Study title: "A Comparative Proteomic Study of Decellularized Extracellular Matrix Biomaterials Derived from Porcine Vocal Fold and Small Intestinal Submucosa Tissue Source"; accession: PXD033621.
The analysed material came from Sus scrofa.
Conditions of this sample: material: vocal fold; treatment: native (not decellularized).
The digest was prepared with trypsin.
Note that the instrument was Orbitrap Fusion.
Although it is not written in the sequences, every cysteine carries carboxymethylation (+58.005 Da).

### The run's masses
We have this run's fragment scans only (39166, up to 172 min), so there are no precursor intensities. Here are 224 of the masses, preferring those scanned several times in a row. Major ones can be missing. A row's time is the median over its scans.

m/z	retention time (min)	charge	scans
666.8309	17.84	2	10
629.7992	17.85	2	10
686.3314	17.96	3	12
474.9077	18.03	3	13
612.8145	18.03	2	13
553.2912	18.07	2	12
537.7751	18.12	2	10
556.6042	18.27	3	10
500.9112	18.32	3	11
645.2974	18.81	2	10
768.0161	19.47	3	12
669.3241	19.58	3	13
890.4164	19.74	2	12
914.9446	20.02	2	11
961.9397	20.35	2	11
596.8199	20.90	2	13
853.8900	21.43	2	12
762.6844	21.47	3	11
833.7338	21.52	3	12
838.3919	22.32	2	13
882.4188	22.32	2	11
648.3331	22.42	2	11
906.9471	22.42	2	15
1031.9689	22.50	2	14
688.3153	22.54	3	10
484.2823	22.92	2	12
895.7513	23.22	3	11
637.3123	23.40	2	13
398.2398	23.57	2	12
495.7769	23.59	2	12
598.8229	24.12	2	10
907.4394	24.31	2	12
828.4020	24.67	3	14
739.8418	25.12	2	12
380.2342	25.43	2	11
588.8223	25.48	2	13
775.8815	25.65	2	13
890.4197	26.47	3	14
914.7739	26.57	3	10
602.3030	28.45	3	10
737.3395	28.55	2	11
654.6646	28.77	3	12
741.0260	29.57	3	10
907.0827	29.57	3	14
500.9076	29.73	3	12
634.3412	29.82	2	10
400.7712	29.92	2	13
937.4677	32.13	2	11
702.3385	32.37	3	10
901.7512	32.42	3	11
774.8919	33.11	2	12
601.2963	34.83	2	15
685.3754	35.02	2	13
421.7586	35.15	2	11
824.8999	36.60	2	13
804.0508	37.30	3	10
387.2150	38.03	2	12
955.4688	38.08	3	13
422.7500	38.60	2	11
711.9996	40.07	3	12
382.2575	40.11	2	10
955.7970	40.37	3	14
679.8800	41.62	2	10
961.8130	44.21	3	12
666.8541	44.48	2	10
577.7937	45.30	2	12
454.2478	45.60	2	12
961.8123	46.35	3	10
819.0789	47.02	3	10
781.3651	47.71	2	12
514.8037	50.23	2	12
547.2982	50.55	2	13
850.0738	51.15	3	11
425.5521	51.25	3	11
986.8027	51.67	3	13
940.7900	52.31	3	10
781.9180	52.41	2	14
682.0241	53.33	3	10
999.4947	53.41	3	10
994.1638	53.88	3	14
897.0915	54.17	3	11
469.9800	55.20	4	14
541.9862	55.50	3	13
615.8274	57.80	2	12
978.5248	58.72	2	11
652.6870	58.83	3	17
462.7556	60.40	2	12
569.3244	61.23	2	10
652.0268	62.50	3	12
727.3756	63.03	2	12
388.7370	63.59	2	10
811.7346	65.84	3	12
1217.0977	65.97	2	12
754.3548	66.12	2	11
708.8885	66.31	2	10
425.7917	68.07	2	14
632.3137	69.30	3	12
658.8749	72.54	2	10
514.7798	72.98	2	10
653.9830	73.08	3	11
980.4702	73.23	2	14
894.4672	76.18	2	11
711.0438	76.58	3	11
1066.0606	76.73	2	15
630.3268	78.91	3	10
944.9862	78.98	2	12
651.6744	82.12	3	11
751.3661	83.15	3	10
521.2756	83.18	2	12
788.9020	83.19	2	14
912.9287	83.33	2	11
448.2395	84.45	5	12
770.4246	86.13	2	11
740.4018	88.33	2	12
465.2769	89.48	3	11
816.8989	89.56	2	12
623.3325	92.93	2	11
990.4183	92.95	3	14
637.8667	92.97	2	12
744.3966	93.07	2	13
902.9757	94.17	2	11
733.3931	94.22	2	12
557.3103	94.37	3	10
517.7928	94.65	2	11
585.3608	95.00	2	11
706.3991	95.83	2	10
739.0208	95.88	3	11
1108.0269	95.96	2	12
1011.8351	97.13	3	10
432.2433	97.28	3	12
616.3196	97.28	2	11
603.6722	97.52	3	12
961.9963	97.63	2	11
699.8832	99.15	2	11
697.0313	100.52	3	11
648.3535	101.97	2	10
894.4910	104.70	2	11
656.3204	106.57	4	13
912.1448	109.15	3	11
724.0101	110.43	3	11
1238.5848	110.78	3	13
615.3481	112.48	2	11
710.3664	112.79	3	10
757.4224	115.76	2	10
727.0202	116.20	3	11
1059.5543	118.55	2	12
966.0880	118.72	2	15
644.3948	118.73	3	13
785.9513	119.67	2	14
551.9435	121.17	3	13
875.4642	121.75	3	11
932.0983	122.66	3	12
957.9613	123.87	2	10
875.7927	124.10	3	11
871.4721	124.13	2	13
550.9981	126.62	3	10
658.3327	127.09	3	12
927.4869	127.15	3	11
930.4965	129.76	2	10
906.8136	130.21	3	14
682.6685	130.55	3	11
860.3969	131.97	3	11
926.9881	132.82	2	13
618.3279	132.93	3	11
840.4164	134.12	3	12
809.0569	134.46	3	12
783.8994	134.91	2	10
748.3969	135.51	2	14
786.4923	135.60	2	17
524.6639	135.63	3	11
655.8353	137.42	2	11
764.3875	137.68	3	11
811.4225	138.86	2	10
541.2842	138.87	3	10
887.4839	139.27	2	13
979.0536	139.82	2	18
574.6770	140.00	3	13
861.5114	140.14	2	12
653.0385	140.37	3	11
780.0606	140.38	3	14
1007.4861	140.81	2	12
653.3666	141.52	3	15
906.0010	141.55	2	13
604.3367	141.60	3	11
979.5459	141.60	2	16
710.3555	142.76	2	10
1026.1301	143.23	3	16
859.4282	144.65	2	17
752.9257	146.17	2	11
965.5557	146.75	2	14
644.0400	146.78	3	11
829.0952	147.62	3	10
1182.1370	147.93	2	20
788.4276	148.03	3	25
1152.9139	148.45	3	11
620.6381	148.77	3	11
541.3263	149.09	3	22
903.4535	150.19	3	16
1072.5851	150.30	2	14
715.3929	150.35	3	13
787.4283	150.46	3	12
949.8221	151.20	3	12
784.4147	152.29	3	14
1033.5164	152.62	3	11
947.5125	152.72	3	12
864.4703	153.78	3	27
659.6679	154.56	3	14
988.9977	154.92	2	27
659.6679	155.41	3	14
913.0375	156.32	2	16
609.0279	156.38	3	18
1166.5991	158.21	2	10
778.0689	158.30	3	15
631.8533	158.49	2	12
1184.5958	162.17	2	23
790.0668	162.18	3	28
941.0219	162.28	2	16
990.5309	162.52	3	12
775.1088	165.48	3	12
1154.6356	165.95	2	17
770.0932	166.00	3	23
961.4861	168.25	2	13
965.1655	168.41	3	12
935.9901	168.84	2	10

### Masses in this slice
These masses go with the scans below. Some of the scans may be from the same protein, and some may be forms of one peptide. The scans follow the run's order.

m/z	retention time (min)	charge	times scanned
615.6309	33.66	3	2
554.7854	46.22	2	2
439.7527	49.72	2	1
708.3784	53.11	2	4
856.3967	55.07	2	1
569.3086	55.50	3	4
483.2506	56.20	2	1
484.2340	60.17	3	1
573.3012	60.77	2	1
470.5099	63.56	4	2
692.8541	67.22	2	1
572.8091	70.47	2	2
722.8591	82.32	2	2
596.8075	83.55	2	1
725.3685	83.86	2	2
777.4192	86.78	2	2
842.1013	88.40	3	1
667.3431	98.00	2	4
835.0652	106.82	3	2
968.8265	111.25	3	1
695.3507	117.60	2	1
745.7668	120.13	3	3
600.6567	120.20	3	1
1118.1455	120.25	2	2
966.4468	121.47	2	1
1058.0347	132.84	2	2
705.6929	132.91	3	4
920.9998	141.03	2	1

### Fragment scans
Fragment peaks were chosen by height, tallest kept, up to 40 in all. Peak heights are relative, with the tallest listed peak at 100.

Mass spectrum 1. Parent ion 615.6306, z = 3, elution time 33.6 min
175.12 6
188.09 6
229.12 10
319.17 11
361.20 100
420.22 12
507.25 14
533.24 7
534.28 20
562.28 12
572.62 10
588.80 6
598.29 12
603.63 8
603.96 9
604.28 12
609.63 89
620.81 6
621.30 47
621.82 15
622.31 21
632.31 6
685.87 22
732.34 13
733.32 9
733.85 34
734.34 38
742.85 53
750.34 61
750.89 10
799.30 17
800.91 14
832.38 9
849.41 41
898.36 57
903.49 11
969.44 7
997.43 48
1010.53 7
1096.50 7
Proposed sequence: EDTEKERPVEVGDWR
Chance of being right: 99%
Source protein: Troponin I, cardiac muscle (TNNI1, A0A8D0PVN4)
Identified fragments:
175.12 6 y1
188.09 6 unknown
229.12 10 int(VE)
319.17 11 unknown
361.20 100 y2
420.22 12 unknown
507.25 14 unknown
533.24 7 y4
534.28 20 y13+++
562.28 12 unknown
572.62 10 y14+++
588.80 6 unknown
598.29 12 b10-H2O++
603.63 8 unknown
603.96 9 unknown
604.28 12 unknown
609.63 89 precursor-H2O+++
620.81 6 unknown
621.30 47 unknown
621.82 15 y10++
622.31 21 y10++ isotope
632.31 6 y5
685.87 22 y11++
732.34 13 unknown
733.32 9 unknown
733.85 34 b13-H2O++
734.34 38 b13-NH3++
742.85 53 b13++
750.34 61 unknown
750.89 10 unknown
799.30 17 unknown
800.91 14 y13++
832.38 9 unknown
849.41 41 y14-H2O++
898.36 57 unknown
903.49 11 unknown
969.44 7 unknown
997.43 48 unknown
1010.53 7 unknown
1096.50 7 unknown

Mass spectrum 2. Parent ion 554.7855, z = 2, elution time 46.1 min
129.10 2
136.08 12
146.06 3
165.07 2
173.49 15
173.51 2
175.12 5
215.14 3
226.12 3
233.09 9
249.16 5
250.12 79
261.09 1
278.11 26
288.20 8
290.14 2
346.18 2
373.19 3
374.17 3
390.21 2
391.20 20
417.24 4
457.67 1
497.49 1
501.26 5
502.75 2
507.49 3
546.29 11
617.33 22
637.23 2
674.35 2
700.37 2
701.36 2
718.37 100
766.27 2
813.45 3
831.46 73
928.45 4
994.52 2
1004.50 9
Proposed sequence: NYITAEELR
Chance of being right: 99%
Source protein: Alpha-actinin-3 (A0A4X1TK61)
Identified fragments:
129.10 2 unknown
136.08 12 immonium Y
146.06 3 unknown
165.07 2 unknown
173.49 15 unknown
173.51 2 unknown
175.12 5 y1
215.14 3 int(IT)
226.12 3 unknown
233.09 9 unknown
249.16 5 unknown
250.12 79 a2
261.09 1 b2-NH3
278.11 26 b2
288.20 8 y2
290.14 2 unknown
346.18 2 unknown
373.19 3 b3-H2O
374.17 3 b3-NH3
390.21 2 unknown
391.20 20 b3
417.24 4 y3
457.67 1 unknown
497.49 1 unknown
501.26 5 unknown
502.75 2 unknown
507.49 3 unknown
546.29 11 y4
617.33 22 y5
637.23 2 unknown
674.35 2 unknown
700.37 2 y6-H2O
701.36 2 unknown
718.37 100 y6
766.27 2 unknown
813.45 3 y7-H2O
831.46 73 y7
928.45 4 unknown
994.52 2 y8
1004.50 9 unknown

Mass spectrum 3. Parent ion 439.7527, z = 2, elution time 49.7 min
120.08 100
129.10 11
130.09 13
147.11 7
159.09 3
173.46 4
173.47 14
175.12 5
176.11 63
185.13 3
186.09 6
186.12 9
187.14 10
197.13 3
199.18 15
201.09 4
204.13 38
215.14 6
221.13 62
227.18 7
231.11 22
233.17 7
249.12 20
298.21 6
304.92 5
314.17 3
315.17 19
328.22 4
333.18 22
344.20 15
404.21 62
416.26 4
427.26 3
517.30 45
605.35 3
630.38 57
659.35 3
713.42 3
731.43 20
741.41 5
Proposed sequence: FTLIAEGK
Chance of being right: 99%
Source protein: Complement C3 (C3, P01025)
Identified fragments:
120.08 100 immonium F
129.10 11 y1-H2O
130.09 13 y1-NH3
147.11 7 y1
159.09 3 unknown
173.46 4 unknown
173.47 14 unknown
175.12 5 unknown
176.11 63 unknown
185.13 3 int(IA)
186.09 6 unknown
186.12 9 y2-H2O
187.14 10 int(TL-CO)
197.13 3 int(TL-H2O)
199.18 15 int(LI-CO)
201.09 4 int(AE)
204.13 38 y2
215.14 6 int(TL)
221.13 62 a2
227.18 7 int(LI)
231.11 22 b2-H2O
233.17 7 unknown
249.12 20 b2
298.21 6 int(LIA)
304.92 5 unknown
314.17 3 int(IAE)
315.17 19 y3-H2O
328.22 4 int(TLI)
333.18 22 y3
344.20 15 b3-H2O
404.21 62 y4
416.26 4 unknown
427.26 3 int(LIAE)
517.30 45 y5
605.35 3 unknown
630.38 57 y6
659.35 3 unknown
713.42 3 y7-H2O
731.43 20 y7
741.41 5 unknown

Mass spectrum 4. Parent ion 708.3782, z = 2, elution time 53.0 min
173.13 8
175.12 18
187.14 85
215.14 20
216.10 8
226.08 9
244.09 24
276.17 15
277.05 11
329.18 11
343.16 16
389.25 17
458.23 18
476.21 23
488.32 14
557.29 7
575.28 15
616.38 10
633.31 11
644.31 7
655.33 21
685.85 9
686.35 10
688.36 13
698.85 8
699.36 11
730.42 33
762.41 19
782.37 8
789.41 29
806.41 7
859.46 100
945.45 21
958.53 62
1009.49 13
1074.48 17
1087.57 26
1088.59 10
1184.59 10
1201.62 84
Proposed sequence: TINEVENQVLTR
Chance of being right: 99%
Source protein: Alpha-actinin-3 (A0A4X1TK61)
Identified fragments:
173.13 8 unknown
175.12 18 y1
187.14 85 a2
215.14 20 b2
216.10 8 int(NE-CO)
226.08 9 int(NE-H2O)
244.09 24 int(NE)
276.17 15 y2
277.05 11 unknown
329.18 11 b3
343.16 16 int(NEV)
389.25 17 y3
458.23 18 b4
476.21 23 unknown
488.32 14 y4
557.29 7 b5
575.28 15 unknown
616.38 10 y5
633.31 11 unknown
644.31 7 unknown
655.33 21 unknown
685.85 9 unknown
686.35 10 unknown
688.36 13 unknown
698.85 8 unknown
699.36 11 unknown
730.42 33 y6
762.41 19 unknown
782.37 8 b7-H2O
789.41 29 unknown
806.41 7 unknown
859.46 100 y7
945.45 21 unknown
958.53 62 y8
1009.49 13 b9-H2O
1074.48 17 unknown
1087.57 26 y9
1088.59 10 unknown
1184.59 10 y10-NH3
1201.62 84 y10

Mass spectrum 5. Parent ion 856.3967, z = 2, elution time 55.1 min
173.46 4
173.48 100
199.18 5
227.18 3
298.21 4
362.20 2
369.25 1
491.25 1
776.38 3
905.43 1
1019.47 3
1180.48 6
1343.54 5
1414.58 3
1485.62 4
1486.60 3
Proposed sequence: LIAAYCNEGDIEGASK
Chance of being right: 99%
Source protein: Leucine-rich PPR motif-containing protein, mitochondrial (LRPPRC, A0A8D1Z031)
Identified fragments:
173.46 4 unknown
173.48 100 unknown
199.18 5 a2
227.18 3 b2
298.21 4 b3
362.20 2 y4
369.25 1 b4
491.25 1 y5
776.38 3 y8
905.43 1 y9
1019.47 3 y10
1180.48 6 y11
1343.54 5 y12
1414.58 3 y13
1485.62 4 y14
1486.60 3 unknown

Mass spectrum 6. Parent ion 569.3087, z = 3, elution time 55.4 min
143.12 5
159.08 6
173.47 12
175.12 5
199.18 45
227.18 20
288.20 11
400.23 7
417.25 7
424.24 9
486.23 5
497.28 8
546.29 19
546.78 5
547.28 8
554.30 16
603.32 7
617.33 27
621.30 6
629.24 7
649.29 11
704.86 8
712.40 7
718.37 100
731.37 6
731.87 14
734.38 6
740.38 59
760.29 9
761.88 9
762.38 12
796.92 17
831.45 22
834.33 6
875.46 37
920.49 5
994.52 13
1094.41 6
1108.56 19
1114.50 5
Compared with scan 2, the neutral mass is about 597.35 Da heavier. The peaks in common include scan 2's y1, y2, y3, y4, y5, y6, y7 and y8. Shifted by that mass: scan 2's b2 to 875.46 (b8 here).
Proposed sequence: ILAGDKNYITAEELR
Chance of being right: 99%
Source protein: Alpha-actinin-3 (A0A4X1TK61)
Identified fragments:
143.12 5 unknown
159.08 6 unknown
173.47 12 unknown
175.12 5 y1
199.18 45 a2
227.18 20 b2
288.20 11 y2
400.23 7 unknown
417.25 7 y3
424.24 9 unknown
486.23 5 unknown
497.28 8 unknown
546.29 19 y4
546.78 5 unknown
547.28 8 unknown
554.30 16 unknown
603.32 7 unknown
617.33 27 y5
621.30 6 unknown
629.24 7 unknown
649.29 11 unknown
704.86 8 y12++
712.40 7 b7
718.37 100 y6
731.37 6 y13-H2O++
731.87 14 y13-NH3++
734.38 6 unknown
740.38 59 y13++
760.29 9 unknown
761.88 9 unknown
762.38 12 unknown
796.92 17 y14++
831.45 22 y7
834.33 6 unknown
875.46 37 b8
920.49 5 unknown
994.52 13 y8
1094.41 6 unknown
1108.56 19 y9
1114.50 5 unknown

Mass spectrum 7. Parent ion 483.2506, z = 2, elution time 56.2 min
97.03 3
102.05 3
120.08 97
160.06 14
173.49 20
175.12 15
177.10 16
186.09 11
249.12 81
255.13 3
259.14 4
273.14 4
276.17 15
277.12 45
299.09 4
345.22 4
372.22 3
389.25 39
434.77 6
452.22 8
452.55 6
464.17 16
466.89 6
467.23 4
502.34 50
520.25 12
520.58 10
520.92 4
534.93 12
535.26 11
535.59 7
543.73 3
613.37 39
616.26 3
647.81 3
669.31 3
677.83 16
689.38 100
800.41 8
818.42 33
Proposed sequence: unknown

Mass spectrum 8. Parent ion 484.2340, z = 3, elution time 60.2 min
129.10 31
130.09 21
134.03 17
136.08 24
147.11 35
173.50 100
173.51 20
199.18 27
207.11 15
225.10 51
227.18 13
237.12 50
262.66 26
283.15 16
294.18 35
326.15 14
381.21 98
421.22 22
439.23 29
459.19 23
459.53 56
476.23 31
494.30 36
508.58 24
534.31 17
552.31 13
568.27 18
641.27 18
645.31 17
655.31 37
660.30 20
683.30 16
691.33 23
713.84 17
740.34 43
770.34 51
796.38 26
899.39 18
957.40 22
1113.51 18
Proposed sequence: ISHTLEDCISFK
Chance of being right: 99%
Source protein: Complement C3 (C3, P01025)
Identified fragments:
129.10 31 y1-H2O
130.09 21 y1-NH3
134.03 17 unknown
136.08 24 unknown
147.11 35 y1
173.50 100 unknown
173.51 20 unknown
199.18 27 unknown
207.11 15 unknown
225.10 51 int(SH)
227.18 13 unknown
237.12 50 unknown
262.66 26 unknown
283.15 16 unknown
294.18 35 y2
326.15 14 int(SHT)
381.21 98 y3
421.22 22 b4-H2O
439.23 29 b4
459.19 23 unknown
459.53 56 unknown
476.23 31 unknown
494.30 36 y4
508.58 24 unknown
534.31 17 b5-H2O
552.31 13 b5
568.27 18 unknown
641.27 18 unknown
645.31 17 unknown
655.31 37 y5
660.30 20 y11-H2O++
683.30 16 unknown
691.33 23 unknown
713.84 17 unknown
740.34 43 unknown
770.34 51 y6
796.38 26 b7
899.39 18 y7
957.40 22 b8
1113.51 18 y9

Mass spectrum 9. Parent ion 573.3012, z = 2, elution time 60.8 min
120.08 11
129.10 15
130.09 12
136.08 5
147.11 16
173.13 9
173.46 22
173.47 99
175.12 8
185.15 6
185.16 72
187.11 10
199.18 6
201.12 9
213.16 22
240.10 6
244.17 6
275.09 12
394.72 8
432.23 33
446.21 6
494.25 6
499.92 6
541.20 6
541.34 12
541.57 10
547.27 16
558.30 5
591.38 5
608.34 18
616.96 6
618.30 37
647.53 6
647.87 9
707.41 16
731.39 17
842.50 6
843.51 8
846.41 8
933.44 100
Proposed sequence: LVSDIAN(+0.98)AWR
Chance of being right: 99%
Source protein: Alpha-actinin-3 (A0A4X1TK61)
Identified fragments:
120.08 11 unknown
129.10 15 unknown
130.09 12 unknown
136.08 5 unknown
147.11 16 unknown
173.13 9 unknown
173.46 22 unknown
173.47 99 unknown
175.12 8 y1
185.15 6 unknown
185.16 72 a2
187.11 10 int(VS)
199.18 6 unknown
201.12 9 unknown
213.16 22 b2
240.10 6 unknown
244.17 6 unknown
275.09 12 unknown
394.72 8 unknown
432.23 33 y3
446.21 6 unknown
494.25 6 unknown
499.92 6 unknown
541.20 6 unknown
541.34 12 unknown
541.57 10 unknown
547.27 16 y4
558.30 5 unknown
591.38 5 unknown
608.34 18 unknown
616.96 6 unknown
618.30 37 y5
647.53 6 unknown
647.87 9 unknown
707.41 16 unknown
731.39 17 y6
842.50 6 unknown
843.51 8 unknown
846.41 8 y7
933.44 100 y8

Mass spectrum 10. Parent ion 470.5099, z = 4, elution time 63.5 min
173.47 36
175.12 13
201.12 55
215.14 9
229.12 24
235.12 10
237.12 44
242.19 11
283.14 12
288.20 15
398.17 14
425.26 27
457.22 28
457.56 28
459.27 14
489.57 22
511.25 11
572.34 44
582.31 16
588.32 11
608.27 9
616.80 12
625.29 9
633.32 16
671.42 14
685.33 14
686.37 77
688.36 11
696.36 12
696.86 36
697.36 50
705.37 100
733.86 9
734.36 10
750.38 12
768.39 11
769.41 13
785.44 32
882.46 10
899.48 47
Proposed sequence: VELKPGENLNVNFHLR
Chance of being right: 99%
Source protein: Complement C3 (C3, P01025)
Identified fragments:
173.47 36 unknown
175.12 13 y1
201.12 55 a2
215.14 9 unknown
229.12 24 b2
235.12 10 unknown
237.12 44 unknown
242.19 11 int(LK)
283.14 12 unknown
288.20 15 y2
398.17 14 int(PGEN)
425.26 27 y3
457.22 28 unknown
457.56 28 unknown
459.27 14 unknown
489.57 22 unknown
511.25 11 int(PGENL)
572.34 44 unknown
582.31 16 unknown
588.32 11 b11-H2O++
608.27 9 unknown
616.80 12 unknown
625.29 9 int(PGENLN)
633.32 16 unknown
671.42 14 unknown
685.33 14 unknown
686.37 77 y5
688.36 11 unknown
696.36 12 y12-H2O++
696.86 36 y12-NH3++
697.36 50 y12-NH3++ isotope
705.37 100 y12++
733.86 9 unknown
734.36 10 unknown
750.38 12 unknown
768.39 11 unknown
769.41 13 y13++
785.44 32 y6
882.46 10 y7-NH3
899.48 47 y7

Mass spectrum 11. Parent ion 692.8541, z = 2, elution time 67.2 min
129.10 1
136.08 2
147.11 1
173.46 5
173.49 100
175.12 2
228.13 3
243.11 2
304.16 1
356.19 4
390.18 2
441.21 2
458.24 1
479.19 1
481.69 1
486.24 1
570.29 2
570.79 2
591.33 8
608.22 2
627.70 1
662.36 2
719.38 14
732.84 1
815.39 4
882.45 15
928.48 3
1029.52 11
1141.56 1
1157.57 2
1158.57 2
Proposed sequence: INQFYGAPTAFR
Chance of being right: 99%
Source protein: Acetyl-coenzyme A synthetase (A0A480WRN0)
Identified fragments:
129.10 1 unknown
136.08 2 immonium Y
147.11 1 unknown
173.46 5 unknown
173.49 100 unknown
175.12 2 y1
228.13 3 b2
243.11 2 unknown
304.16 1 unknown
356.19 4 b3
390.18 2 int(NQF)
441.21 2 unknown
458.24 1 unknown
479.19 1 unknown
481.69 1 unknown
486.24 1 unknown
570.29 2 y10-H2O++
570.79 2 y10-H2O++ isotope
591.33 8 y5
608.22 2 unknown
627.70 1 unknown
662.36 2 y6
719.38 14 y7
732.84 1 unknown
815.39 4 unknown
882.45 15 y8
928.48 3 unknown
1029.52 11 y9
1141.56 1 unknown
1157.57 2 y10
1158.57 2 y10 isotope

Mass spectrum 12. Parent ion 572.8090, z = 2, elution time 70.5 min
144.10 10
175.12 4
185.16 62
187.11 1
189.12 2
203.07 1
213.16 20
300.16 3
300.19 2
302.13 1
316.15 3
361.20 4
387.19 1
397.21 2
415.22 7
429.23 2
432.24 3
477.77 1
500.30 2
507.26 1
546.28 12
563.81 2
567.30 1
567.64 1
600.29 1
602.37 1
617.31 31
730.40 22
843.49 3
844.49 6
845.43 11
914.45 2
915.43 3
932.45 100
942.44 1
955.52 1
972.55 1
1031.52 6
Against scan 9, the neutral mass is about 0.98 Da lighter. Shared peaks include scan 9's b2, y1 and y3. Shifted by that mass: that scan's y4 to 546.28, y5 to 617.31, y6 to 730.40, y7 to 845.43, y8 to 932.45.
Proposed sequence: LVSDIANAWR
Chance of being right: 99%
Source protein: Alpha-actinin-3 (A0A4X1TK61)
Identified fragments:
144.10 10 unknown
175.12 4 y1
185.16 62 a2
187.11 1 int(VS)
189.12 2 unknown
203.07 1 int(SD)
213.16 20 b2
300.16 3 int(DIA)
300.19 2 b3
302.13 1 int(VSD)
316.15 3 int(SDI)
361.20 4 y2
387.19 1 int(SDIA)
397.21 2 b4-H2O
415.22 7 b4
429.23 2 unknown
432.24 3 y3
477.77 1 unknown
500.30 2 unknown
507.26 1 y9-H2O++
546.28 12 y4
563.81 2 precursor-H2O++
567.30 1 unknown
567.64 1 unknown
600.29 1 y5-NH3
602.37 1 unknown
617.31 31 y5
730.40 22 y6
843.49 3 unknown
844.49 6 unknown
845.43 11 y7
914.45 2 y8-H2O
915.43 3 y8-NH3
932.45 100 y8
942.44 1 unknown
955.52 1 unknown
972.55 1 unknown
1031.52 6 y9

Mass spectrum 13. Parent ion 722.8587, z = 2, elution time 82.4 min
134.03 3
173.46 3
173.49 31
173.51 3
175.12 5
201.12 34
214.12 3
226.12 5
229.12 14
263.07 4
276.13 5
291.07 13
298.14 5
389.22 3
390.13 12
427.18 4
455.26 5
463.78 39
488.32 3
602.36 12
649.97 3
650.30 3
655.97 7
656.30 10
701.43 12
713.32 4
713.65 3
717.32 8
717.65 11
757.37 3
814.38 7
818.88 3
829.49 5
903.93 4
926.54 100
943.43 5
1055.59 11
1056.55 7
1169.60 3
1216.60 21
Proposed sequence: DICEPQVNSLLR
Chance of being right: 99%
Source protein: Complement C3 (C3, P01025)
Identified fragments:
134.03 3 unknown
173.46 3 unknown
173.49 31 unknown
173.51 3 unknown
175.12 5 y1
201.12 34 a2
214.12 3 int(VN)
226.12 5 int(PQ)
229.12 14 b2
263.07 4 int(CE-CO)
276.13 5 unknown
291.07 13 int(CE)
298.14 5 unknown
389.22 3 unknown
390.13 12 b3
427.18 4 unknown
455.26 5 y8-NH3++
463.78 39 y8++
488.32 3 y4
602.36 12 y5
649.97 3 unknown
650.30 3 unknown
655.97 7 unknown
656.30 10 unknown
701.43 12 y6
713.32 4 unknown
713.65 3 unknown
717.32 8 unknown
717.65 11 unknown
757.37 3 unknown
814.38 7 unknown
818.88 3 unknown
829.49 5 y7
903.93 4 unknown
926.54 100 y8
943.43 5 unknown
1055.59 11 y9
1056.55 7 unknown
1169.60 3 unknown
1216.60 21 y10

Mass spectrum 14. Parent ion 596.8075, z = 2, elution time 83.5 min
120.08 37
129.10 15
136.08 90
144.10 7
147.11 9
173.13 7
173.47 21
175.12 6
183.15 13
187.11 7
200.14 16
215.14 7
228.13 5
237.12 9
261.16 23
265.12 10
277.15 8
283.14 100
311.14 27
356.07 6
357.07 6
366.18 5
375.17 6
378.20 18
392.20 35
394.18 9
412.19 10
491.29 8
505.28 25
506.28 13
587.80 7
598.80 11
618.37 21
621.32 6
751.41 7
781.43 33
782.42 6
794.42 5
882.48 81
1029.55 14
Proposed sequence: YFTYLIMNK
Chance of being right: 99%
Source protein: Complement C3 (C3, P01025)
Identified fragments:
120.08 37 immonium F
129.10 15 y1-H2O
136.08 90 immonium Y
144.10 7 unknown
147.11 9 y1
173.13 7 unknown
173.47 21 unknown
175.12 6 unknown
183.15 13 unknown
187.11 7 unknown
200.14 16 unknown
215.14 7 unknown
228.13 5 unknown
237.12 9 int(TY-CO)
261.16 23 y2
265.12 10 int(TY)
277.15 8 int(YL)
283.14 100 a2
311.14 27 b2
356.07 6 unknown
357.07 6 unknown
366.18 5 unknown
375.17 6 y3-NH3
378.20 18 int(TYL)
392.20 35 y3
394.18 9 b3-H2O
412.19 10 b3
491.29 8 int(TYLI)
505.28 25 y4
506.28 13 y8-H2O++
587.80 7 precursor-H2O++
598.80 11 unknown
618.37 21 y5
621.32 6 unknown
751.41 7 unknown
781.43 33 y6
782.42 6 unknown
794.42 5 unknown
882.48 81 y7
1029.55 14 y8

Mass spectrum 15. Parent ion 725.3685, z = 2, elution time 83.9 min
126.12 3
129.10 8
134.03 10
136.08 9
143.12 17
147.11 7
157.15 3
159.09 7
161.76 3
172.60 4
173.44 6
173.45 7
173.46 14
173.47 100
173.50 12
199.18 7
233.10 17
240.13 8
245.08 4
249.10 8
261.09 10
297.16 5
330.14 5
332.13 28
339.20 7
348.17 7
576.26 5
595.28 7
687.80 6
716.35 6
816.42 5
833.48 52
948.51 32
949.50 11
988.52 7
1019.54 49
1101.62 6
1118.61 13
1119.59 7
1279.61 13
Proposed sequence: GICVADPYEVVVK
Chance of being right: 99%
Source protein: Complement C3 (C3, P01025)
Identified fragments:
126.12 3 unknown
129.10 8 y1-H2O
134.03 10 unknown
136.08 9 immonium Y
143.12 17 a2
147.11 7 y1
157.15 3 unknown
159.09 7 unknown
161.76 3 unknown
172.60 4 unknown
173.44 6 unknown
173.45 7 unknown
173.46 14 unknown
173.47 100 unknown
173.50 12 unknown
199.18 7 unknown
233.10 17 int(CV-CO)
240.13 8 unknown
245.08 4 unknown
249.10 8 unknown
261.09 10 int(CV)
297.16 5 unknown
330.14 5 unknown
332.13 28 b3
339.20 7 unknown
348.17 7 unknown
576.26 5 unknown
595.28 7 unknown
687.80 6 unknown
716.35 6 unknown
816.42 5 unknown
833.48 52 y7
948.51 32 y8
949.50 11 unknown
988.52 7 unknown
1019.54 49 y9
1101.62 6 unknown
1118.61 13 y10
1119.59 7 unknown
1279.61 13 y11

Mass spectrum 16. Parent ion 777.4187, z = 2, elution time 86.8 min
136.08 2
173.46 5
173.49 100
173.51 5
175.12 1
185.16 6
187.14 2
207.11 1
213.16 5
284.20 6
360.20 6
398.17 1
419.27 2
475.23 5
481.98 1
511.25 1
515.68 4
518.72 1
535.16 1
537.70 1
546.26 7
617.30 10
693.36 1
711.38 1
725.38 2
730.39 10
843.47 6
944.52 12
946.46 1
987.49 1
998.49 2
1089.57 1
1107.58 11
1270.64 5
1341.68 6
Proposed sequence: LVAYYTLIAAN(+0.98)GQR
Chance of being right: 99%
Source protein: Complement C3 (C3, P01025)
Identified fragments:
136.08 2 immonium Y
173.46 5 unknown
173.49 100 unknown
173.51 5 unknown
175.12 1 y1
185.16 6 a2
187.14 2 unknown
207.11 1 unknown
213.16 5 b2
284.20 6 b3
360.20 6 y3
398.17 1 int(AYY)
419.27 2 unknown
475.23 5 y4
481.98 1 unknown
511.25 1 unknown
515.68 4 unknown
518.72 1 unknown
535.16 1 unknown
537.70 1 unknown
546.26 7 y5
617.30 10 y6
693.36 1 b6-H2O
711.38 1 b6
725.38 2 unknown
730.39 10 y7
843.47 6 y8
944.52 12 y9
946.46 1 unknown
987.49 1 unknown
998.49 2 unknown
1089.57 1 y10-H2O
1107.58 11 y10
1270.64 5 y11
1341.68 6 y12

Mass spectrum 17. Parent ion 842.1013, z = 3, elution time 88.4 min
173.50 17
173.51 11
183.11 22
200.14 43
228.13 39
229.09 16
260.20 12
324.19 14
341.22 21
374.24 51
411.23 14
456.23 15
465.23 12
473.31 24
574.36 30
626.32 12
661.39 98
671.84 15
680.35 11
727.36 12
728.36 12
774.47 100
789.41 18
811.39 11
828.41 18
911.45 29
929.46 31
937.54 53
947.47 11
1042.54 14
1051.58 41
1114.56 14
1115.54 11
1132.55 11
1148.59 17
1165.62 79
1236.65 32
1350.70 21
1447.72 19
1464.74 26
Proposed sequence: QVLSSETTTLNNANNYLSTVNIK
Chance of being right: 99%
Source protein: Complement C3 (C3, P01025)
Identified fragments:
173.50 17 unknown
173.51 11 unknown
183.11 22 unknown
200.14 43 a2
228.13 39 b2
229.09 16 int(NN)
260.20 12 y2
324.19 14 b3-NH3
341.22 21 b3
374.24 51 y3
411.23 14 b4-NH3
456.23 15 unknown
465.23 12 int(YLST)
473.31 24 y4
574.36 30 y5
626.32 12 b6-H2O
661.39 98 y6
671.84 15 unknown
680.35 11 unknown
727.36 12 b7-H2O
728.36 12 unknown
774.47 100 y7
789.41 18 y14++
811.39 11 unknown
828.41 18 b8-H2O
911.45 29 unknown
929.46 31 b9-H2O
937.54 53 y8
947.47 11 b9
1042.54 14 b10-H2O
1051.58 41 y9
1114.56 14 unknown
1115.54 11 unknown
1132.55 11 unknown
1148.59 17 y10-NH3
1165.62 79 y10
1236.65 32 y11
1350.70 21 y12
1447.72 19 y13-NH3
1464.74 26 y13

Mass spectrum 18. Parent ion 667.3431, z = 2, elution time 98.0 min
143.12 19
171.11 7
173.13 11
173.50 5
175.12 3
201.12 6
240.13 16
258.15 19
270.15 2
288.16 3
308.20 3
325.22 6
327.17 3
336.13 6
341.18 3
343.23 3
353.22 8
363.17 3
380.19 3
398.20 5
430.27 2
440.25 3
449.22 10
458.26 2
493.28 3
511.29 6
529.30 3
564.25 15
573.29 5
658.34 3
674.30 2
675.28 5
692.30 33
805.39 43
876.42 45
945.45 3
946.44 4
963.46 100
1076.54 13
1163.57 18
Proposed sequence: GLSLSALQDLCR
Chance of being right: 99%
Source protein: Troponin I, cardiac muscle (TNNI1, A0A8D0PVN4)
Identified fragments:
143.12 19 a2
171.11 7 b2
173.13 11 int(LS-CO)
173.50 5 unknown
175.12 3 y1
201.12 6 int(LS)
240.13 16 b3-H2O
258.15 19 b3
270.15 2 int(SLS-H2O)
288.16 3 int(SLS)
308.20 3 unknown
325.22 6 unknown
327.17 3 unknown
336.13 6 y2
341.18 3 unknown
343.23 3 unknown
353.22 8 b4-H2O
363.17 3 unknown
380.19 3 unknown
398.20 5 unknown
430.27 2 a5
440.25 3 b5-H2O
449.22 10 y3
458.26 2 b5
493.28 3 unknown
511.29 6 b6-H2O
529.30 3 b6
564.25 15 y4
573.29 5 y10-H2O++
658.34 3 precursor-H2O++
674.30 2 y5-H2O
675.28 5 y5-NH3
692.30 33 y5
805.39 43 y6
876.42 45 y7
945.45 3 y8-H2O
946.44 4 y8-NH3
963.46 100 y8
1076.54 13 y9
1163.57 18 y10

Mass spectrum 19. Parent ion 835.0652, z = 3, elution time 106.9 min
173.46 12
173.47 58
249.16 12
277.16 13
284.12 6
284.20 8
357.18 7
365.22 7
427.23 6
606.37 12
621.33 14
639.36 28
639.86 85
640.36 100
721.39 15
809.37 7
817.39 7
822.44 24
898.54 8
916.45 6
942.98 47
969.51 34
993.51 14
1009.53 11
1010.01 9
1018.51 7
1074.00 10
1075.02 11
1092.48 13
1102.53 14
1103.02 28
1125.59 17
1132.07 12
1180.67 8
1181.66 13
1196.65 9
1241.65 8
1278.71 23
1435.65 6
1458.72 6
Proposed sequence: ADIGCTPGSGKDFAGVFTDAGLAFK
Chance of being right: 99%
Source protein: Complement C3 (C3, P01025)
Identified fragments:
173.46 12 unknown
173.47 58 unknown
249.16 12 unknown
277.16 13 y2-NH3
284.12 6 unknown
284.20 8 unknown
357.18 7 b4
365.22 7 y3
427.23 6 int(PGSGK)
606.37 12 y6
621.33 14 unknown
639.36 28 unknown
639.86 85 unknown
640.36 100 unknown
721.39 15 y7
809.37 7 unknown
817.39 7 unknown
822.44 24 y8
898.54 8 unknown
916.45 6 unknown
942.98 47 y19++
969.51 34 y9
993.51 14 y20++
1009.53 11 unknown
1010.01 9 unknown
1018.51 7 unknown
1074.00 10 y21++
1075.02 11 unknown
1092.48 13 unknown
1102.53 14 y22++
1103.02 28 unknown
1125.59 17 y11
1132.07 12 unknown
1180.67 8 unknown
1181.66 13 unknown
1196.65 9 y12
1241.65 8 unknown
1278.71 23 unknown
1435.65 6 unknown
1458.72 6 y14

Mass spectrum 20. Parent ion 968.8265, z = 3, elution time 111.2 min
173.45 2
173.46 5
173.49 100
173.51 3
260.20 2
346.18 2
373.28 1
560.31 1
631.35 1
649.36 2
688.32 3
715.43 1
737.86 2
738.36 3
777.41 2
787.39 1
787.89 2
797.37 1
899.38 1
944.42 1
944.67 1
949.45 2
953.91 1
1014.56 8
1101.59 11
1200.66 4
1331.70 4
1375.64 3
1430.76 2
Proposed sequence: VTYLTAQGDPAEEVVMVSGNQNDLLLK
Chance of being right: 90%
Source protein: Collagen alpha-1(XIV) chain (A0A480IWV3)
Identified fragments:
173.45 2 unknown
173.46 5 unknown
173.49 100 unknown
173.51 3 unknown
260.20 2 y2
346.18 2 b3-H2O
373.28 1 y3
560.31 1 b5-H2O
631.35 1 b6-H2O
649.36 2 b6
688.32 3 unknown
715.43 1 y6
737.86 2 unknown
738.36 3 unknown
777.41 2 b7
787.39 1 unknown
787.89 2 unknown
797.37 1 unknown
899.38 1 unknown
944.42 1 unknown
944.67 1 unknown
949.45 2 unknown
953.91 1 unknown
1014.56 8 y9
1101.59 11 y10
1200.66 4 y11
1331.70 4 y12
1375.64 3 b13
1430.76 2 y13

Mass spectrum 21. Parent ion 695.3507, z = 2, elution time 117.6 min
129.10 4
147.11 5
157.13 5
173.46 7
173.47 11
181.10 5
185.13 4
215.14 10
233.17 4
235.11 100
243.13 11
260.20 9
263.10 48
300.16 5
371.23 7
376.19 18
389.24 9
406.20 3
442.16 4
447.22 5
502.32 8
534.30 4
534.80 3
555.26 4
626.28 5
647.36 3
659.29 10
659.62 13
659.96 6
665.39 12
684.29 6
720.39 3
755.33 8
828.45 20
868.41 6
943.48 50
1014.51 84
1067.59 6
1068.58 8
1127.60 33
Proposed sequence: DFLADYYLELK
Chance of being right: 99%
Source protein: Complement C3 (C3, P01025)
Identified fragments:
129.10 4 y1-H2O
147.11 5 y1
157.13 5 int(LA-CO)
173.46 7 unknown
173.47 11 unknown
181.10 5 unknown
185.13 4 int(LA)
215.14 10 int(LE-CO)
233.17 4 unknown
235.11 100 a2
243.13 11 int(LE)
260.20 9 y2
263.10 48 b2
300.16 5 int(LAD)
371.23 7 y3-H2O
376.19 18 b3
389.24 9 y3
406.20 3 int(YLE)
442.16 4 int(DYY)
447.22 5 b4
502.32 8 y4
534.30 4 unknown
534.80 3 unknown
555.26 4 unknown
626.28 5 unknown
647.36 3 unknown
659.29 10 unknown
659.62 13 unknown
659.96 6 unknown
665.39 12 y5
684.29 6 unknown
720.39 3 unknown
755.33 8 unknown
828.45 20 y6
868.41 6 unknown
943.48 50 y7
1014.51 84 y8
1067.59 6 unknown
1068.58 8 unknown
1127.60 33 y9

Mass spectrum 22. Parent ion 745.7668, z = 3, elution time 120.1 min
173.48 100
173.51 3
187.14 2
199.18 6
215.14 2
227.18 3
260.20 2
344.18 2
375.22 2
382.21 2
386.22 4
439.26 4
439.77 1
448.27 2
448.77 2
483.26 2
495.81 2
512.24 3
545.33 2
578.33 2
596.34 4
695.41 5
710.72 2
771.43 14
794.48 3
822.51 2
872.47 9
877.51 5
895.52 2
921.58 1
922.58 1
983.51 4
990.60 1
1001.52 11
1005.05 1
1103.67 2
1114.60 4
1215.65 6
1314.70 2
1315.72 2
Proposed sequence: LLPVGQTIVVTIETPEGIDIK
Chance of being right: 99%
Source protein: Complement C3 (C3, P01025)
Identified fragments:
173.48 100 unknown
173.51 3 unknown
187.14 2 unknown
199.18 6 a2
215.14 2 unknown
227.18 3 b2
260.20 2 y2
344.18 2 int(TIE)
375.22 2 y3
382.21 2 int(PVGQ)
386.22 4 y7++
439.26 4 unknown
439.77 1 unknown
448.27 2 unknown
448.77 2 unknown
483.26 2 int(PVGQT)
495.81 2 unknown
512.24 3 int(PEGID)
545.33 2 y5
578.33 2 unknown
596.34 4 int(PVGQTI)
695.41 5 unknown
710.72 2 unknown
771.43 14 y7
794.48 3 unknown
822.51 2 b8
872.47 9 y8
877.51 5 unknown
895.52 2 unknown
921.58 1 b9
922.58 1 b9 isotope
983.51 4 y9-H2O
990.60 1 unknown
1001.52 11 y9
1005.05 1 unknown
1103.67 2 b11-H2O
1114.60 4 y10
1215.65 6 y11
1314.70 2 unknown
1315.72 2 unknown

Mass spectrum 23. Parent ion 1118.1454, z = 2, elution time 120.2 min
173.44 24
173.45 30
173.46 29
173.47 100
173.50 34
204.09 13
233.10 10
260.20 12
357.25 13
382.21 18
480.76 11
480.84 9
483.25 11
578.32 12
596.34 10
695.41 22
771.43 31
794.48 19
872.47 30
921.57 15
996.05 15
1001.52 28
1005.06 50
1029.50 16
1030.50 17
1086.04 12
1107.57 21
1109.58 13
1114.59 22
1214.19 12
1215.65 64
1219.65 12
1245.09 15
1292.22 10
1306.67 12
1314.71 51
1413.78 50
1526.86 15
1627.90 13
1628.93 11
The same neutral mass as scan 22, in a different charge state and at about the same time. The peaks in common include scan 22's b9, y2, y7, y8, y9, y10 and y11.
Proposed sequence: LLPVGQTIVVTIETPEGIDIK
Chance of being right: 99%
Source protein: Complement C3 (C3, P01025)
Identified fragments:
173.44 24 unknown
173.45 30 unknown
173.46 29 unknown
173.47 100 unknown
173.50 34 unknown
204.09 13 unknown
233.10 10 unknown
260.20 12 y2
357.25 13 unknown
382.21 18 int(PVGQ)
480.76 11 unknown
480.84 9 unknown
483.25 11 int(PVGQT)
578.32 12 unknown
596.34 10 int(PVGQTI)
695.41 22 unknown
771.43 31 y7
794.48 19 unknown
872.47 30 y8
921.57 15 b9
996.05 15 y19-H2O++
1001.52 28 y9
1005.06 50 y19++
1029.50 16 unknown
1030.50 17 unknown
1086.04 12 unknown
1107.57 21 unknown
1109.58 13 unknown
1114.59 22 y10
1214.19 12 unknown
1215.65 64 y11
1219.65 12 unknown
1245.09 15 unknown
1292.22 10 unknown
1306.67 12 unknown
1314.71 51 y12
1413.78 50 y13
1526.86 15 y14
1627.90 13 y15
1628.93 11 unknown

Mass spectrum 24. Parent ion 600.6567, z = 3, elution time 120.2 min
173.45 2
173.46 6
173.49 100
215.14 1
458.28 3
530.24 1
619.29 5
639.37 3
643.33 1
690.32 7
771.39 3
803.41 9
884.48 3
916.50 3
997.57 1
Proposed sequence: LEDTALQILLACPVSR
Chance of being right: 99%
Source protein: Leucine-rich PPR motif-containing protein, mitochondrial (LRPPRC, A0A8D1Z031)
Identified fragments:
173.45 2 unknown
173.46 6 unknown
173.49 100 unknown
215.14 1 a2
458.28 3 y4
530.24 1 b5
619.29 5 y5
639.37 3 unknown
643.33 1 b6
690.32 7 y6
771.39 3 b7
803.41 9 y7
884.48 3 b8
916.50 3 y8
997.57 1 b9

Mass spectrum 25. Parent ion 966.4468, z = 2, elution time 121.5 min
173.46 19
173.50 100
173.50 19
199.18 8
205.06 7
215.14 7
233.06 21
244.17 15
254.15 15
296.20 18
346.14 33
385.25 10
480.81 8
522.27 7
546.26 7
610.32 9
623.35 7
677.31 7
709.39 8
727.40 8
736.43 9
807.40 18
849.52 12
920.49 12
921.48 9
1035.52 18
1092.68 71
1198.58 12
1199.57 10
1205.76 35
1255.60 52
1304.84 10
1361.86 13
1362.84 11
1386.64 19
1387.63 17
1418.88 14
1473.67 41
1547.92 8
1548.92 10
Proposed sequence: ACLISMGYDLGEVEFAR
Chance of being right: 99%
Source protein: Alpha-actinin-3 (A0A4X1TK61)
Identified fragments:
173.46 19 unknown
173.50 100 unknown
173.50 19 unknown
199.18 8 unknown
205.06 7 a2
215.14 7 unknown
233.06 21 b2
244.17 15 unknown
254.15 15 unknown
296.20 18 unknown
346.14 33 b3
385.25 10 unknown
480.81 8 unknown
522.27 7 y4
546.26 7 b5
610.32 9 unknown
623.35 7 unknown
677.31 7 b6
709.39 8 unknown
727.40 8 unknown
736.43 9 unknown
807.40 18 y7
849.52 12 unknown
920.49 12 y8
921.48 9 unknown
1035.52 18 y9
1092.68 71 unknown
1198.58 12 y10
1199.57 10 unknown
1205.76 35 unknown
1255.60 52 y11
1304.84 10 unknown
1361.86 13 unknown
1362.84 11 unknown
1386.64 19 y12
1387.63 17 unknown
1418.88 14 unknown
1473.67 41 y13
1547.92 8 unknown
1548.92 10 unknown

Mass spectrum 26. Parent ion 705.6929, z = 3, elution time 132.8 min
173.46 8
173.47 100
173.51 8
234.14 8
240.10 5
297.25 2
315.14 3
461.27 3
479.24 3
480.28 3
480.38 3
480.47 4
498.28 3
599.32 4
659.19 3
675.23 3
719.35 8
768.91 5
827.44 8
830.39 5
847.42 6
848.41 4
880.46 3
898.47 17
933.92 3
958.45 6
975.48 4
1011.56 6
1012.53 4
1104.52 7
Proposed sequence: TPMGIVLDALEQQEENISK
Chance of being right: 99%
Source protein: PRA1 family protein 3 (ARL6IP5, Q56P28)
Identified fragments:
173.46 8 unknown
173.47 100 unknown
173.51 8 unknown
234.14 8 y2
240.10 5 unknown
297.25 2 unknown
315.14 3 unknown
461.27 3 y4
479.24 3 y8-H2O++
480.28 3 unknown
480.38 3 unknown
480.47 4 unknown
498.28 3 unknown
599.32 4 b6
659.19 3 unknown
675.23 3 unknown
719.35 8 y6
768.91 5 unknown
827.44 8 b8
830.39 5 y7-NH3
847.42 6 y7
848.41 4 unknown
880.46 3 b9-H2O
898.47 17 b9
933.92 3 unknown
958.45 6 y8-NH3
975.48 4 y8
1011.56 6 b10
1012.53 4 unknown
1104.52 7 y9

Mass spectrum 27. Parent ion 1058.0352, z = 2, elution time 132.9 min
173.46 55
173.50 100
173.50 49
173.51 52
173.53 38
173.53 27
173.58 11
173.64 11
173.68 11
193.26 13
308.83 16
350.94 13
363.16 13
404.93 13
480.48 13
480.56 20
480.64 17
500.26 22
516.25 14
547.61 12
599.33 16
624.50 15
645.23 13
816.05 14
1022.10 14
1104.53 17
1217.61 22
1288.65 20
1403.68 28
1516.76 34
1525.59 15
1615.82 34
Proposed sequence: TPMGIVLDALEQQEENISK
Chance of being right: 90%
Source protein: PRA1 family protein 3 (ARL6IP5, Q56P28)
Identified fragments:
173.46 55 unknown
173.50 100 unknown
173.50 49 unknown
173.51 52 unknown
173.53 38 unknown
173.53 27 unknown
173.58 11 unknown
173.64 11 unknown
173.68 11 unknown
193.26 13 unknown
308.83 16 unknown
350.94 13 unknown
363.16 13 unknown
404.93 13 unknown
480.48 13 unknown
480.56 20 unknown
480.64 17 unknown
500.26 22 b5
516.25 14 unknown
547.61 12 unknown
599.33 16 b6
624.50 15 unknown
645.23 13 unknown
816.05 14 unknown
1022.10 14 unknown
1104.53 17 y9
1217.61 22 y10
1288.65 20 y11
1403.68 28 y12
1516.76 34 y13
1525.59 15 unknown
1615.82 34 y14

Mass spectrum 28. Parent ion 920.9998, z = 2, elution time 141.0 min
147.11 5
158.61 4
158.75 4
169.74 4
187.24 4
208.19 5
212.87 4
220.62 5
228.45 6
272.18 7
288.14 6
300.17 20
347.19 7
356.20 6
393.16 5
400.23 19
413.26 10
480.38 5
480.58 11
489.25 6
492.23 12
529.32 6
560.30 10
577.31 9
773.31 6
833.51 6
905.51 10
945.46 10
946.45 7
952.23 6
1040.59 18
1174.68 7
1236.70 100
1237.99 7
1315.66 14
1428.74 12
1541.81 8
Proposed sequence: WLLLCNPGLAELIAEK
Chance of being right: 90%
Source protein: Alpha-1,4 glucan phosphorylase (A0A4X1SEW9)
Identified fragments:
147.11 5 y1
158.61 4 unknown
158.75 4 unknown
169.74 4 unknown
187.24 4 unknown
208.19 5 unknown
212.87 4 unknown
220.62 5 unknown
228.45 6 unknown
272.18 7 a2
288.14 6 unknown
300.17 20 b2
347.19 7 y3
356.20 6 unknown
393.16 5 unknown
400.23 19 unknown
413.26 10 b3
480.38 5 unknown
480.58 11 unknown
489.25 6 unknown
492.23 12 unknown
529.32 6 unknown
560.30 10 unknown
577.31 9 unknown
773.31 6 unknown
833.51 6 unknown
905.51 10 unknown
945.46 10 unknown
946.45 7 unknown
952.23 6 unknown
1040.59 18 y10
1174.68 7 unknown
1236.70 100 unknown
1237.99 7 unknown
1315.66 14 y12
1428.74 12 y13
1541.81 8 y14

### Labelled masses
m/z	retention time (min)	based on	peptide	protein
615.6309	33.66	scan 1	EDTEKERPVEVGDWR	TNNI1
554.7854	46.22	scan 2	NYITAEELR	Alpha-actinin-3 (A0A4X1TK61)
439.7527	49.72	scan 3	FTLIAEGK	C3
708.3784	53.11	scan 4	TINEVENQVLTR	Alpha-actinin-3 (A0A4X1TK61)
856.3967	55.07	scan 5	LIAAYCNEGDIEGASK	LRPPRC
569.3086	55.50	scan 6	ILAGDKNYITAEELR	Alpha-actinin-3 (A0A4X1TK61)
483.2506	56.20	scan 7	unknown	-
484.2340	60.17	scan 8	ISHTLEDCISFK	C3
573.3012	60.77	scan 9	LVSDIAN(+0.98)AWR	Alpha-actinin-3 (A0A4X1TK61)
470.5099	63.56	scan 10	VELKPGENLNVNFHLR	C3
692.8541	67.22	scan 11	INQFYGAPTAFR	Acetyl-coenzyme A synthetase (A0A480WRN0)
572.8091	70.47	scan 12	LVSDIANAWR	Alpha-actinin-3 (A0A4X1TK61)
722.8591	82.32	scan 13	DICEPQVNSLLR	C3
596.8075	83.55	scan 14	YFTYLIMNK	C3
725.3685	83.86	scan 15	GICVADPYEVVVK	C3
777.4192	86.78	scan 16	LVAYYTLIAAN(+0.98)GQR	C3
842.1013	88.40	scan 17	QVLSSETTTLNNANNYLSTVNIK	C3
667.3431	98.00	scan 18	GLSLSALQDLCR	TNNI1
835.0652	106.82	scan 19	ADIGCTPGSGKDFAGVFTDAGLAFK	C3
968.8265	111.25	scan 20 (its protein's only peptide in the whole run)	VTYLTAQGDPAEEVVMVSGNQNDLLLK	Collagen alpha-1(XIV) chain (A0A480IWV3) (rests on one peptide)
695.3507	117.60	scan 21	DFLADYYLELK	C3
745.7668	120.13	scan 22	LLPVGQTIVVTIETPEGIDIK	C3
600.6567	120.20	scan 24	LEDTALQILLACPVSR	LRPPRC
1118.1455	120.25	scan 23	LLPVGQTIVVTIETPEGIDIK	C3
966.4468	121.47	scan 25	ACLISMGYDLGEVEFAR	Alpha-actinin-3 (A0A4X1TK61)
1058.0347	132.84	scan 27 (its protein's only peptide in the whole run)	TPMGIVLDALEQQEENISK	ARL6IP5 (rests on one peptide)
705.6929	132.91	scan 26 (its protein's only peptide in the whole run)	TPMGIVLDALEQQEENISK	ARL6IP5 (rests on one peptide)
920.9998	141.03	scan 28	WLLLCNPGLAELIAEK	Alpha-1,4 glucan phosphorylase (A0A4X1SEW9)

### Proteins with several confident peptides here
- Scans 1 and 18: 2 peptides of Troponin I, cardiac muscle (TNNI1, A0A8D0PVN4). These scans cover residues 176-187 and 268-282 of its 307 residues.
- Scans 2, 4, 6, 9, 12 and 25: 5 peptides of Alpha-actinin-3 (A0A4X1TK61). These scans cover residues 375-384, 742-753, 788-804 and 845-859 of its 902 residues.
- Scans 3, 8, 10, 13, 14, 15, 16, 17, 19, 21, 22 and 23: 11 peptides of Complement C3 (C3, P01025). These scans cover residues 67-89, 155-175, 461-476, 487-495, 529-542, 621-645, 812-824, 1154-1165, 1172-1182, 1328-1335 and 1449-1460 of its 1661 residues.
- Scans 5 and 24: 2 peptides of Leucine-rich PPR motif-containing protein, mitochondrial (LRPPRC, A0A8D1Z031). These scans cover residues 204-219 and 351-366 of its 1422 residues.